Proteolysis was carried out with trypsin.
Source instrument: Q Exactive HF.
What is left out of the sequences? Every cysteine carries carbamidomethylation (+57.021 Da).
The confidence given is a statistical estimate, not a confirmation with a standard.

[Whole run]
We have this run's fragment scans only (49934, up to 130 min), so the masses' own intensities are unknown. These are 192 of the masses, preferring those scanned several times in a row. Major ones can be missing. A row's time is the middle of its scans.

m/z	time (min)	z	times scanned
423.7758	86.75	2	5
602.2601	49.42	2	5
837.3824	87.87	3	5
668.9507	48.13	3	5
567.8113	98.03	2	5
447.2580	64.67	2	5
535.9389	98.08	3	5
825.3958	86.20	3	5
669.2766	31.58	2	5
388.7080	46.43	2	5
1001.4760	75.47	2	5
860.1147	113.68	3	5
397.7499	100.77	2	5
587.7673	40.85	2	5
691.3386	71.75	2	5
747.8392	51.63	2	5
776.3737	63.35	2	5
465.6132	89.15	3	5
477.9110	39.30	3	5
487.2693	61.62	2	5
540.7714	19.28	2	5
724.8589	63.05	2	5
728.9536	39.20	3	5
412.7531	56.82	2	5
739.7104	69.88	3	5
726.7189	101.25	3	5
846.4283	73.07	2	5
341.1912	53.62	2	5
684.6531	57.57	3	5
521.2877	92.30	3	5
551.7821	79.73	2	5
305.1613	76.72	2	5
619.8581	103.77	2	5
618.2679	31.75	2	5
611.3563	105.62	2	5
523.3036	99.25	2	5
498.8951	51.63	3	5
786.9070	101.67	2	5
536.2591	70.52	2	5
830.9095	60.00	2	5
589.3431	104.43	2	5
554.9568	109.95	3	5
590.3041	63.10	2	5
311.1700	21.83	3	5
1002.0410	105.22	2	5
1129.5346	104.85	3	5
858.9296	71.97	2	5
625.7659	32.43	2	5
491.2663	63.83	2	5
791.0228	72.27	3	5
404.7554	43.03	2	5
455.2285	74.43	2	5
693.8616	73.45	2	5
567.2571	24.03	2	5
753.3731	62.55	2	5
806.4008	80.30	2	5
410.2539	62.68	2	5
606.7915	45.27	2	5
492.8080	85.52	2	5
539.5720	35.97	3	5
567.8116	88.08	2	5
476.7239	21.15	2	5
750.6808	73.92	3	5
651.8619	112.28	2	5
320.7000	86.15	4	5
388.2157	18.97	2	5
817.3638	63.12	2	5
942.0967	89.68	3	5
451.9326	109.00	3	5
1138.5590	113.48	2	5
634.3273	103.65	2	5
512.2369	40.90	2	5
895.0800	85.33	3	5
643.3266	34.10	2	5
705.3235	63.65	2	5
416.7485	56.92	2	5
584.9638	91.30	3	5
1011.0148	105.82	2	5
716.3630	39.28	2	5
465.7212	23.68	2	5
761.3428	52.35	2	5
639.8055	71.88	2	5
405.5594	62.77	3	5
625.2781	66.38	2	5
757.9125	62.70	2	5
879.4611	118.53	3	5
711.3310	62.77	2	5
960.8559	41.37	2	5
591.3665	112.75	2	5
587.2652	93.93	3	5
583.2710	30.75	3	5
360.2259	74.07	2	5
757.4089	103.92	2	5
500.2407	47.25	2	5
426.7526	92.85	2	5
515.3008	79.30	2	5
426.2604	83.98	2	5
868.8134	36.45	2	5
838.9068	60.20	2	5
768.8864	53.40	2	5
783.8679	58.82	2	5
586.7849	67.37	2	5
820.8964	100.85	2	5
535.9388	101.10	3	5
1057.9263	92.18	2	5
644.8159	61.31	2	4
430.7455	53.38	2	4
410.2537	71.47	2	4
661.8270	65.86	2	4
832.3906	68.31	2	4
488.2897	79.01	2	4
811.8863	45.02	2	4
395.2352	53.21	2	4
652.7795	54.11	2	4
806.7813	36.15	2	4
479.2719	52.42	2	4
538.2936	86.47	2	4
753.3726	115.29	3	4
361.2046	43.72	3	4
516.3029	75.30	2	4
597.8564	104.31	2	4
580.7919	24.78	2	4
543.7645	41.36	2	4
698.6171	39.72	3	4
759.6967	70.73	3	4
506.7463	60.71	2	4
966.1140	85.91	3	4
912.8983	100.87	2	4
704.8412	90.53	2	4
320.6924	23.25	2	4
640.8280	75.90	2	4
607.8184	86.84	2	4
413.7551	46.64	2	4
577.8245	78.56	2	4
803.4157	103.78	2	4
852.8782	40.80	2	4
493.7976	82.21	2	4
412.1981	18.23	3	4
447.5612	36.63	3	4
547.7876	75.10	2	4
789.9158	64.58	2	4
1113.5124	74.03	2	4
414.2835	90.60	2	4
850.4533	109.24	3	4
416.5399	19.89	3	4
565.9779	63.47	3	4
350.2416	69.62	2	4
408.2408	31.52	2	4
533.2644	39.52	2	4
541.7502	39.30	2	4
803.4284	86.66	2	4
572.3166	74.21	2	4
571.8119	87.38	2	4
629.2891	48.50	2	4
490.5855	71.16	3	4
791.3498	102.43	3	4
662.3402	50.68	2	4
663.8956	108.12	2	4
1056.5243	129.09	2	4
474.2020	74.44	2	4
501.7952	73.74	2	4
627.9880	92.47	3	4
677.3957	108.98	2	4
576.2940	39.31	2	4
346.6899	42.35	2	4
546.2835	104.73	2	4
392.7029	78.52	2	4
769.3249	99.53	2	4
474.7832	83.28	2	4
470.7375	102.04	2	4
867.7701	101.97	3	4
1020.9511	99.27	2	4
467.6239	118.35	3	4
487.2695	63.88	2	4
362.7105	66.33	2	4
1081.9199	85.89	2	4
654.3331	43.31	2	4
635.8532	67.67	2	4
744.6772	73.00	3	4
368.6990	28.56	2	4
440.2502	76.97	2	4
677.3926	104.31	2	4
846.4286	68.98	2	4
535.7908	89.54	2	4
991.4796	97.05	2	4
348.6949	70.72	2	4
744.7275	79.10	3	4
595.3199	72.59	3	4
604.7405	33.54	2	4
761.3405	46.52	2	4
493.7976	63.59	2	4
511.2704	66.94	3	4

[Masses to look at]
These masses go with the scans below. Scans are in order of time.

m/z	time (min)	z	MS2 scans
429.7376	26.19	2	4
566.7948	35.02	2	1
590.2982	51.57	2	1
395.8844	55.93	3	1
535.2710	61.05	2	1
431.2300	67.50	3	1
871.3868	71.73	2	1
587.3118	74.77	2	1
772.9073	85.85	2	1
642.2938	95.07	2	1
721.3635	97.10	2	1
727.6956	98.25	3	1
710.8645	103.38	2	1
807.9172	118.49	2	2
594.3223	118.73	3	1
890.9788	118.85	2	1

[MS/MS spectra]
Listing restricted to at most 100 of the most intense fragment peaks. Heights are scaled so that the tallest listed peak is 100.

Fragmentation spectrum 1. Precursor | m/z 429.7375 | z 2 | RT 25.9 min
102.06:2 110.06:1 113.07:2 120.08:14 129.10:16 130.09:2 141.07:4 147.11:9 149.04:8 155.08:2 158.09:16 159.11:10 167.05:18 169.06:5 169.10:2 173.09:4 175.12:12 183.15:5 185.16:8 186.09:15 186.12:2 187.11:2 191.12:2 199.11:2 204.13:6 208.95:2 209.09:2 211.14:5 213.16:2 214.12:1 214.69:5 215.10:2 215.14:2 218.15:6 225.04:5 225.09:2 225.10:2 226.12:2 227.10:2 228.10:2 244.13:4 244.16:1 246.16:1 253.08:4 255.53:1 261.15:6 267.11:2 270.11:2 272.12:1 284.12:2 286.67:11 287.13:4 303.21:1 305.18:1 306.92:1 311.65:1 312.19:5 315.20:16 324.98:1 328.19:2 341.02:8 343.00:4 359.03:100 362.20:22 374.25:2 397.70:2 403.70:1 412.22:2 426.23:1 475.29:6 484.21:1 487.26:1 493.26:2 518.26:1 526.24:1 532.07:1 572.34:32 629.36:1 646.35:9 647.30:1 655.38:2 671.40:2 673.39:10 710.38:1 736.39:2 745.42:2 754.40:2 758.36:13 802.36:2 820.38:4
Rank 1: NATPITNK, probability 0.99
Assigned peaks: 147.11: y1; 261.15: y2; 362.20: y3; 475.29: y4; 572.34: y5; 286.67: y5^2; 673.39: y6; 186.09: b2; 287.13: b3; 129.10: y1-18; 130.09: y1-17; 244.13: y2-17; 655.38: y6-18; 328.19: y6-18^2; 169.06: b2-17; 270.11: b3-17; 158.09: a2; 312.19: internal TPI; 426.23: internal PITN

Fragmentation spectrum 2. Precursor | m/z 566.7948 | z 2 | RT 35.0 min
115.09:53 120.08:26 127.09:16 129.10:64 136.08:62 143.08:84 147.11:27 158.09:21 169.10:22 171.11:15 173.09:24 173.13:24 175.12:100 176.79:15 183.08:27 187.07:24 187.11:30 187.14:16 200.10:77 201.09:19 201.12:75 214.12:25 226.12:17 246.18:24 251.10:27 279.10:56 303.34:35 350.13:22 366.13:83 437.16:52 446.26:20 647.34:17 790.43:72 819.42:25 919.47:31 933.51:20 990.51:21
Rank 1: AAAEGSTVAEVK, probability 0.95
Assigned peaks: 147.11: y1; 246.18: y2; 446.26: y4; 790.43: y8; 919.47: y9; 990.51: y10; 143.08: b2; 214.12: b3; 129.10: y1-18; 115.09: a2

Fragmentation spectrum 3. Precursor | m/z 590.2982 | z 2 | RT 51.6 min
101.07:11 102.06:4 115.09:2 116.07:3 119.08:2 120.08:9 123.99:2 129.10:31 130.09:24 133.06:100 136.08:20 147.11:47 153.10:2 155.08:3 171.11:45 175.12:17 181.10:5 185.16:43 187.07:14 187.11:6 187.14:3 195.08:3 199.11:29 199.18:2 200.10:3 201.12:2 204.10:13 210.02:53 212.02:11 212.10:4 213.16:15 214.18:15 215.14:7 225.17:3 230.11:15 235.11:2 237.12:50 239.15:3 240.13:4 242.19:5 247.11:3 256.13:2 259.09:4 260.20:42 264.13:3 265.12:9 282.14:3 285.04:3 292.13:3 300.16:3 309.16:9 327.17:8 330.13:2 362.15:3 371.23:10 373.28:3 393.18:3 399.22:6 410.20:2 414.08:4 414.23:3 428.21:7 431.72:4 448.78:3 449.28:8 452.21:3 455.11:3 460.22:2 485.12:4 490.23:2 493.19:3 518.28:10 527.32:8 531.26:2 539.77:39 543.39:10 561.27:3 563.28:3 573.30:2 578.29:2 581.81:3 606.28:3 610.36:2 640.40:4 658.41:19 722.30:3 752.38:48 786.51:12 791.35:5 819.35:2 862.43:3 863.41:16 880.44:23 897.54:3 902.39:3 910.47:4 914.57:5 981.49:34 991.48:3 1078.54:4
Rank 1: TPTQYAEEIK, probability 0.99
Assigned peaks: 147.11: y1; 260.20: y2; 518.28: y4; 752.38: y6; 880.44: y7; 981.49: y8; 1078.54: y9; 539.77: y9^2; 199.11: b2; 300.16: b3; 428.21: b4; 791.35: b7; 129.10: y1-18; 130.09: y1-17; 242.19: y2-18; 371.23: y3-18; 862.43: y7-18; 863.41: y7-17; 431.72: y7-18^2; 531.26: y9-17^2; 181.10: b2-18; 282.14: b3-18; 410.20: b4-18; 902.39: b8-18; 171.11: a2; 309.16: internal PTQ-18; 327.17: internal PTQ; 330.13: internal AEE; 393.18: internal TQY; 490.23: internal PTQY; 493.19: internal YAEE; 561.27: internal PTQYA; 101.07: Imm-Q; 102.06: Imm-E; 136.08: Imm-Y

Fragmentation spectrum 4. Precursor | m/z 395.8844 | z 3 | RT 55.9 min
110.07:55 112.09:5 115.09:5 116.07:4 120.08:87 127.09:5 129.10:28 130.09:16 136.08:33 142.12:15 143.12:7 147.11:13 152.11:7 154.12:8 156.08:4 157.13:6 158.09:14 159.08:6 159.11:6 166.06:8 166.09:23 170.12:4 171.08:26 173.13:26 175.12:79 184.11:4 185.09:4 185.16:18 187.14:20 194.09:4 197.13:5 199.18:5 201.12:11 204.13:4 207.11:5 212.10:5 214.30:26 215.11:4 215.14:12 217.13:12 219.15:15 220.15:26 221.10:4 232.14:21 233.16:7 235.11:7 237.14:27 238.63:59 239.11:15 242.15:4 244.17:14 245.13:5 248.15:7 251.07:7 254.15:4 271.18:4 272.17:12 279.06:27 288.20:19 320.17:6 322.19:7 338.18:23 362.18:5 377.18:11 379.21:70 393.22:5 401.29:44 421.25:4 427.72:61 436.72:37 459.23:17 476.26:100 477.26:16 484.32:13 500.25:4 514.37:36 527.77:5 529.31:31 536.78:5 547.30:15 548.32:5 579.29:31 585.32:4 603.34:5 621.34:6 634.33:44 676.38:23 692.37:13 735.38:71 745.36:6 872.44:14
Rank 1: LTVHTSAPFGR, probability 0.99
Assigned peaks: 175.12: y1; 232.14: y2; 379.21: y3; 476.26: y4; 238.63: y4^2; 547.30: y5; 634.33: y6; 735.38: y7; 872.44: y8; 436.72: y8^2; 536.78: y10^2; 215.14: b2; 320.17: b6^2; 158.09: y1-17; 215.11: y2-17; 362.18: y3-17; 459.23: y4-17; 427.72: y8-18^2; 527.77: y10-18^2; 197.13: b2-18; 217.13: b4-18^2; 621.34: b6-18; 692.37: b7-18; 187.14: a2; 159.08: internal SA; 173.13: internal TV-28; 201.12: internal TV; 221.10: internal HT-18; 237.14: internal VH; 239.11: internal HT; 245.13: internal PF; 338.18: internal TVH; 110.07: Imm-H; 112.09: Imm-R-17; 120.08: Imm-F

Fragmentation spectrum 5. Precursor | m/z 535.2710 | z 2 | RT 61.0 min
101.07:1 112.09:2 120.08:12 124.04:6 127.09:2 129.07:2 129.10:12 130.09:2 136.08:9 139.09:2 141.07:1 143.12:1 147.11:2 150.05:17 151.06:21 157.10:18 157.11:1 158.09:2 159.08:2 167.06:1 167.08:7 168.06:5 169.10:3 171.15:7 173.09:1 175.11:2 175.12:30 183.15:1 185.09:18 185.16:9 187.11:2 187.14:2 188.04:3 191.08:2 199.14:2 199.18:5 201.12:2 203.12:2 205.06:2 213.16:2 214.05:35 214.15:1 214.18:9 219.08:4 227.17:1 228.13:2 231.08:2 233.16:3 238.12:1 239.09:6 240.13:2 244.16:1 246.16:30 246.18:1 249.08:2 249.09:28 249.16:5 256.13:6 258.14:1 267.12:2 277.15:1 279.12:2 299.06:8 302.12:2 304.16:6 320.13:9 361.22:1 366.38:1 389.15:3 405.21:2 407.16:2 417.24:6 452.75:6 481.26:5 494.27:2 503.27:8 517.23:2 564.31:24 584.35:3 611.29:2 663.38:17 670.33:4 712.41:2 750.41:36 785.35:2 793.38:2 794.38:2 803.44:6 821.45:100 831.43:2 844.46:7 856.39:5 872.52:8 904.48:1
Rank 1: TM(+15.99)ASVFIER, probability 0.99
Assigned peaks: 175.12: y1; 304.16: y2; 417.24: y3; 564.31: y4; 663.38: y5; 750.41: y6; 821.45: y7; 249.09: b2; 320.13: b3; 407.16: b4; 157.11: y1-18; 158.09: y1-17; 803.44: y7-18; 904.48: y8-64; 185.09: b2-64; 231.08: b2-18; 256.13: b3-64; 302.12: b3-18; 389.15: b4-18; 831.43: b8-64; 503.27: parent-64^2; 141.07: internal AS-18; 159.08: internal AS; 169.10: internal SV-18; 187.11: internal SV; 191.08: internal M(+15.99)A-28; 219.08: internal M(+15.99)A; 240.13: internal ASV-18; 258.14: internal ASV; 405.21: internal ASVF; 112.09: Imm-R-17; 120.08: Imm-F

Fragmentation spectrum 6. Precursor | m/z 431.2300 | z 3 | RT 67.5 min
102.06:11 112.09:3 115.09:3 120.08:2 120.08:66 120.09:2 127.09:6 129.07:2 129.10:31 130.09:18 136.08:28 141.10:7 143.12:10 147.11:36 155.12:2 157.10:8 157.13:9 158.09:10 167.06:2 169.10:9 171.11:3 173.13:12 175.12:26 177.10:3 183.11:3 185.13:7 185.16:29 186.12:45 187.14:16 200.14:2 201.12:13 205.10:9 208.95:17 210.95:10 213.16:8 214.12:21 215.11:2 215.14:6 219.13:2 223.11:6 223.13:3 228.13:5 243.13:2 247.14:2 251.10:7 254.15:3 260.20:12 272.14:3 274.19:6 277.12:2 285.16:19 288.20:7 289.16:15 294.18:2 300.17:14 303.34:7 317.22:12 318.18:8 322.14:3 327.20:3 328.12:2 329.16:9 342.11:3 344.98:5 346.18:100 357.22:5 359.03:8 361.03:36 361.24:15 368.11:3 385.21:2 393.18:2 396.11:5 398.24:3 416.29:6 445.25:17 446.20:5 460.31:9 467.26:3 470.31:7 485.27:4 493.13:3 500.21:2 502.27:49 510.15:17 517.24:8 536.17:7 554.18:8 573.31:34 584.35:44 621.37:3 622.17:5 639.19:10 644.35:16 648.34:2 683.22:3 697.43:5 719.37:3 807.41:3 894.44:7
Rank 1: NVALSYAAGVGGGR, probability 0.99
Assigned peaks: 175.12: y1; 289.16: y3; 346.18: y4; 445.25: y5; 223.13: y5^2; 502.27: y6; 573.31: y7; 644.35: y8; 807.41: y9; 894.44: y10; 214.12: b2; 285.16: b3; 398.24: b4; 485.27: b5; 648.34: b6; 719.37: b7; 158.09: y1-17; 215.11: y2-17; 272.14: y3-17; 329.16: y4-17; 467.26: b5-18; 186.12: a2; 228.13: internal AGV; 322.14: internal SYA; 393.18: internal SYAA; 112.09: Imm-R-17; 136.08: Imm-Y

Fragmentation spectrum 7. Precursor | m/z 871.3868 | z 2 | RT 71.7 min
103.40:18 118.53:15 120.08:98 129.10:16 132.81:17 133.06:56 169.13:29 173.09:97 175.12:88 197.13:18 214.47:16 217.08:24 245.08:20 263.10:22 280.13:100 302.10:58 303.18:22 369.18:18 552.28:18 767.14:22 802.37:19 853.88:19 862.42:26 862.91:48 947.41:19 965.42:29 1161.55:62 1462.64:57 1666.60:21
Rank 1: ESLNDSRYPVGDEFN, probability 0.90
Assigned peaks: 133.06: y1; 280.13: y2; 217.08: b2; 802.37: b7; 965.42: b8; 1161.55: b10; 1462.64: b13; 263.10: y2-17; 947.41: b8-18; 169.13: internal PV-28; 197.13: internal PV; 245.08: internal DE; 302.10: internal GDE; 369.18: internal PVGD; 120.08: Imm-F

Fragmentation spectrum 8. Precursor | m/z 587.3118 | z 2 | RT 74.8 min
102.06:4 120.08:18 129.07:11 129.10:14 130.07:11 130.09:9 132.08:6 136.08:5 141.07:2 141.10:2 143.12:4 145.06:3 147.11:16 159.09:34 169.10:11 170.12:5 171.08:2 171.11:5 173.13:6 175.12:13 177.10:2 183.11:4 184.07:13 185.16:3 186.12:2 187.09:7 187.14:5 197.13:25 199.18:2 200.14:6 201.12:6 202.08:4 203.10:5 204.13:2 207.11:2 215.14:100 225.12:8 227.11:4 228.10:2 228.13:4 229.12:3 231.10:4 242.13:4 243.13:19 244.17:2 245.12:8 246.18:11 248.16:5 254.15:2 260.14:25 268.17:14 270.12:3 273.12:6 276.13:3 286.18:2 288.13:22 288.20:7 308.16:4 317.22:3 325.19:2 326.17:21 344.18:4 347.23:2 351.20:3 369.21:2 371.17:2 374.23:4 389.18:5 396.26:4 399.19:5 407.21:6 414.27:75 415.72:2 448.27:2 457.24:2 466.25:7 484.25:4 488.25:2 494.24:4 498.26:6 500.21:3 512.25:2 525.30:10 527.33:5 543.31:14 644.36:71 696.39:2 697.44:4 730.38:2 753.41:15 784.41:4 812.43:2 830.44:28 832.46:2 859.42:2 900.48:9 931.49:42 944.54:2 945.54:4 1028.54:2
Rank 1: EITWTEPAVK, probability 0.99
Assigned peaks: 147.11: y1; 246.18: y2; 317.22: y3; 414.27: y4; 543.31: y5; 644.36: y6; 830.44: y7; 415.72: y7^2; 931.49: y8; 466.25: y8^2; 243.13: b2; 344.18: b3; 129.10: y1-18; 130.09: y1-17; 396.26: y4-18; 525.30: y5-18; 812.43: y7-18; 407.21: y7-17^2; 457.24: y8-18^2; 225.12: b2-18; 326.17: b3-18; 512.25: b4-18; 102.06: a1; 215.14: a2; 141.10: internal PA-28; 143.12: internal AV-28; 169.10: internal PA; 171.11: internal AV; 203.10: internal TE-28; 231.10: internal TE; 260.14: internal TW-28; 268.17: internal PAV; 270.12: internal TW-18; 288.13: internal TW; 371.17: internal TWT-18; 389.18: internal TWT; 399.19: internal TEPA; 159.09: Imm-W

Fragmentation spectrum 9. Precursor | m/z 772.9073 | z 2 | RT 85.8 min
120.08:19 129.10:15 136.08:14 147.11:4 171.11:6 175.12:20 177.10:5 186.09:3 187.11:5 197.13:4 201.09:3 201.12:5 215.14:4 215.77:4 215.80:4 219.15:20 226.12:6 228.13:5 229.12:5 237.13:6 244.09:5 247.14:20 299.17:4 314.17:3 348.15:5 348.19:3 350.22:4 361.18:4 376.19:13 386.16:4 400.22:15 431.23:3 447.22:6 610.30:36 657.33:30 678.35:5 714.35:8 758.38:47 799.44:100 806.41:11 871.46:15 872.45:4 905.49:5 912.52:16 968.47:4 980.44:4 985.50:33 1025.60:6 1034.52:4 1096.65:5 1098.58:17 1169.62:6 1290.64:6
Rank 1: VFEALNITPEQQR, probability 0.99
Assigned peaks: 175.12: y1; 431.23: y3; 657.33: y5; 758.38: y6; 871.46: y7; 985.50: y8; 1098.58: y9; 1169.62: y10; 247.14: b2; 376.19: b3; 447.22: b4; 968.47: y8-17; 219.15: a2; 348.19: a3; 197.13: internal IT-18; 201.09: internal EA; 215.14: internal IT; 228.13: internal LN; 299.17: internal ALN; 314.17: internal EAL; 348.15: internal FEA; 386.16: internal EQQ; 120.08: Imm-F
Likely co-fragmented peptide: VHLEQAQVENAALIPQQAVTR (3+), giving 237.13: b2; 350.22: b3; 678.35: b6; 799.44: y7; 806.41: b7; 905.49: b8; 912.52: y8; 1025.60: y9; 1034.52: b9; 1096.65: y10; 1290.64: b12

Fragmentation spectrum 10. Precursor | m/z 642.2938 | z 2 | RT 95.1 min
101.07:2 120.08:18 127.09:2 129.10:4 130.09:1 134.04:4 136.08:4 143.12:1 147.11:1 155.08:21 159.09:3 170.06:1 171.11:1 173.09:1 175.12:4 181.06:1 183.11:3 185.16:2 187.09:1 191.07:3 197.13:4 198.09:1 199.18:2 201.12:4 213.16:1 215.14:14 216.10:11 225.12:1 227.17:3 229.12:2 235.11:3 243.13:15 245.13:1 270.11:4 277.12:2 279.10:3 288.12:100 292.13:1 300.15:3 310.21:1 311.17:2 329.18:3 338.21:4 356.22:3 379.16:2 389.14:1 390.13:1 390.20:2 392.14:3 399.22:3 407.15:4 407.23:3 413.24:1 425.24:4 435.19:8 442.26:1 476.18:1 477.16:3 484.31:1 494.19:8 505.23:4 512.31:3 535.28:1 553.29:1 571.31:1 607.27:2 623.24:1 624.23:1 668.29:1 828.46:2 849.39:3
Rank 1: ELLSQYDFPGD, probability 0.99
Assigned peaks: 134.04: y1; 191.07: y2; 288.12: y3; 435.19: y4; 243.13: b2; 356.22: b3; 571.31: b5; 849.39: b7; 270.11: y3-18; 225.12: b2-18; 338.21: b3-18; 425.24: b4-18; 553.29: b5-18; 215.14: a2; 127.09: internal PG-28; 155.08: internal PG; 183.11: internal LS-18; 198.09: internal SQ-18; 199.18: internal LL-28; 201.12: internal LS; 216.10: internal SQ; 227.17: internal LL; 245.13: internal FP; 279.10: internal YD; 292.13: internal QY; 311.17: internal LSQ-18; 329.18: internal LSQ; 379.16: internal SQY; 407.15: internal QYD; 442.26: internal LLSQ; 494.19: internal SQYD; 101.07: Imm-Q; 120.08: Imm-F; 136.08: Imm-Y

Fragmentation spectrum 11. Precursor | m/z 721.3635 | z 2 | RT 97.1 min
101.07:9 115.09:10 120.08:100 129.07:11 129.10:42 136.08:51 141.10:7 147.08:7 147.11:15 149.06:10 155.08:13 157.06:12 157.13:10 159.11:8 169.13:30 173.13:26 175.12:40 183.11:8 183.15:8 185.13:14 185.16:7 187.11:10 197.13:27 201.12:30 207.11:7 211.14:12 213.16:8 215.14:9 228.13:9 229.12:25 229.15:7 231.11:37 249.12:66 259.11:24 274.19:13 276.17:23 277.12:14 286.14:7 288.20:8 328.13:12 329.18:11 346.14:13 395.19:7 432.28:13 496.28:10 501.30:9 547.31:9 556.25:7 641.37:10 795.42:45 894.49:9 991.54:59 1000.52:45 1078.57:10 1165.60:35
Rank 1: EFSSPVTFDLTAK, probability 0.99
Assigned peaks: 147.11: y1; 432.28: y4; 547.31: y5; 795.42: y7; 894.49: y8; 991.54: y9; 496.28: y9^2; 1078.57: y10; 1165.60: y11; 277.12: b2; 129.10: y1-18; 201.12: y2-17; 259.11: b2-18; 346.14: b3-18; 249.12: a2; 169.13: internal PV-28; 197.13: internal PV; 215.14: internal LT; 229.12: internal DL; 120.08: Imm-F

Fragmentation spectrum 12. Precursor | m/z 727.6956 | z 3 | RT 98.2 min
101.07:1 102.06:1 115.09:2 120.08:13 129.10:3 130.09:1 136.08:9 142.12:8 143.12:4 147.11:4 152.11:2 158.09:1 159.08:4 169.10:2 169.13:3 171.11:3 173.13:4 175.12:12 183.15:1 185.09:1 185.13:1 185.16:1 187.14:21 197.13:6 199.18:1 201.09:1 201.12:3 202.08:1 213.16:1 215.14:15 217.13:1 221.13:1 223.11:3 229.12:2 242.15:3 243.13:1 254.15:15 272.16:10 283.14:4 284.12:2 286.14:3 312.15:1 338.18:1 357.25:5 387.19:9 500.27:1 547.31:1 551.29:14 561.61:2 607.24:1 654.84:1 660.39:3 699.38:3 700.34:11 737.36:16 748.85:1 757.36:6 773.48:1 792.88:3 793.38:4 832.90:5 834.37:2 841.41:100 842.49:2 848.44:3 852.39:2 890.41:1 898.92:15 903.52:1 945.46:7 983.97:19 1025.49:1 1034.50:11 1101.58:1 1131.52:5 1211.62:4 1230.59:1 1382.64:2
Rank 1: ITGLDPANPFFRN(+0.98)ADVNYR, probability 0.98
Assigned peaks: 175.12: y1; 338.18: y2; 551.29: y4; 737.36: y6; 852.39: y7; 700.34: y11^2; 757.36: y12^2; 792.88: y13^2; 841.41: y14^2; 898.92: y15^2; 983.97: y17^2; 1034.50: y18^2; 215.14: b2; 272.16: b3; 500.27: b5; 158.09: y1-17; 834.37: y7-18; 1382.64: y11-17; 748.85: y12-17^2; 832.90: y14-17^2; 890.41: y15-17^2; 1025.49: y18-18^2; 197.13: b2-18; 254.15: b3-18; 187.14: a2; 143.12: internal GL-28; 159.08: internal TG; 169.10: internal PA; 171.11: internal GL; 201.12: internal LD-28; 229.12: internal LD; 283.14: internal PAN; 284.12: internal DPA; 286.14: internal GLD; 387.19: internal TGLD; 120.08: Imm-F; 136.08: Imm-Y; 793.38: y13^2 iso1

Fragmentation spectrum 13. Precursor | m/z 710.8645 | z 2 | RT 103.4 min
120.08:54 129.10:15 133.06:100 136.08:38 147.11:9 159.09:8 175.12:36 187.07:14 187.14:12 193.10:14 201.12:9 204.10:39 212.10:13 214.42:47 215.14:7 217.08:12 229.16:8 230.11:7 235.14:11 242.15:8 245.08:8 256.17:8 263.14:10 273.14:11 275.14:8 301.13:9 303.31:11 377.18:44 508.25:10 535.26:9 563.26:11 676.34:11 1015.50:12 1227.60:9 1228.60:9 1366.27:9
Rank 1: no peptide assigned

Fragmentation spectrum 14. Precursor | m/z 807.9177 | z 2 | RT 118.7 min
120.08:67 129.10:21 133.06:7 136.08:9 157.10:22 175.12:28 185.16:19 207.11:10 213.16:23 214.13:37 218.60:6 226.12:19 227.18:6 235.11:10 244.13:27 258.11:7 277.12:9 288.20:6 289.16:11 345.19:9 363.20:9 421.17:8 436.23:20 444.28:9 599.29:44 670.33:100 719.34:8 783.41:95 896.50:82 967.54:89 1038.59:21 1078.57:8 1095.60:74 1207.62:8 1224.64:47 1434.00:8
Rank 1: VGSFEQALIAYFNR, probability 0.99
Assigned peaks: 175.12: y1; 289.16: y2; 436.23: y3; 599.29: y4; 670.33: y5; 783.41: y6; 896.50: y7; 967.54: y8; 1095.60: y9; 1224.64: y10; 157.10: b2; 244.13: b3; 719.34: b7; 1078.57: y9-17; 1207.62: y10-17; 226.12: b3-18; 129.10: a2; 207.11: internal SF-28; 227.18: internal LI; 235.11: internal SF; 258.11: internal EQ; 277.12: internal FE; 421.17: internal GSFE; 120.08: Imm-F; 136.08: Imm-Y

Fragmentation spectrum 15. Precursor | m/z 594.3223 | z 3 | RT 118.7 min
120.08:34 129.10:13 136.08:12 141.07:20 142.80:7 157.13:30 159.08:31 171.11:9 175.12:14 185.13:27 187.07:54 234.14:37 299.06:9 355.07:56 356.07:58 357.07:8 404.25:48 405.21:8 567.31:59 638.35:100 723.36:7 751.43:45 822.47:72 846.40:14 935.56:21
Rank 1: GELGLAM(+15.99)SAIAIAYGLSK, probability 0.90
Assigned peaks: 234.14: y2; 404.25: y4; 567.31: y5; 638.35: y6; 751.43: y7; 822.47: y8; 935.56: y9; 187.07: b2; 846.40: b9; 129.10: y1-18; 159.08: a2; 157.13: internal LA-28; 171.11: internal LG; 185.13: internal LA; 405.21: internal IAYG; 136.08: Imm-Y

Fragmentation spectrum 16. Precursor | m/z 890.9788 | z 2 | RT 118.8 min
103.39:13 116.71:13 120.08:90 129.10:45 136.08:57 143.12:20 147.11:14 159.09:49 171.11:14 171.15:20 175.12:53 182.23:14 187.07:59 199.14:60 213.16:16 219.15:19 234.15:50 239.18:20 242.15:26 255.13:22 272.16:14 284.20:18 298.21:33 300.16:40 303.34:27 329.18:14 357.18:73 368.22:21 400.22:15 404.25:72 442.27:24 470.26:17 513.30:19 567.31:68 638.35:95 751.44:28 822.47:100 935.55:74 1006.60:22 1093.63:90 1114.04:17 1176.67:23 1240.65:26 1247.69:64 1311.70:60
Same neutral mass as scan 15, at another charge and at about the same time. The peaks in common include that scan's b2, y2, y4, y5, y6, y7, y8 and y9.
Rank 1: GELGLAM(+15.99)SAIAIAYGLSK, probability 0.99
Assigned peaks: 147.11: y1; 234.15: y2; 404.25: y4; 567.31: y5; 638.35: y6; 751.44: y7; 822.47: y8; 935.55: y9; 1006.60: y10; 1093.63: y11; 1240.65: y12; 1311.70: y13; 187.07: b2; 300.16: b3; 357.18: b4; 470.26: b5; 129.10: y1-18; 1176.67: y12-64; 272.16: a3; 329.18: a4; 442.27: a5; 143.12: internal LG-28; 171.11: internal LG; 242.15: internal GLA; 284.20: internal LGL; 298.21: internal IAI; 136.08: Imm-Y

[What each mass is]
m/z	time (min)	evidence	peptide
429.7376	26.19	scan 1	NATPITNK
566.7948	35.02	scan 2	AAAEGSTVAEVK
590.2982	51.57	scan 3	TPTQYAEEIK
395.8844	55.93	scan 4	LTVHTSAPFGR
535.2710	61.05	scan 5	TM(+15.99)ASVFIER
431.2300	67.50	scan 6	NVALSYAAGVGGGR
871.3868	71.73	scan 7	ESLNDSRYPVGDEFN
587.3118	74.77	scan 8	EITWTEPAVK
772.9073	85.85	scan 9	VFEALNITPEQQR
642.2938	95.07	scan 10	ELLSQYDFPGD
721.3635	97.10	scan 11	EFSSPVTFDLTAK
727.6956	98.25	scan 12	ITGLDPANPFFRN(+0.98)ADVNYR
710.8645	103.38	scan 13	no label
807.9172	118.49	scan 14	VGSFEQALIAYFNR
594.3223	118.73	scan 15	GELGLAM(+15.99)SAIAIAYGLSK
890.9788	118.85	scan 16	GELGLAM(+15.99)SAIAIAYGLSK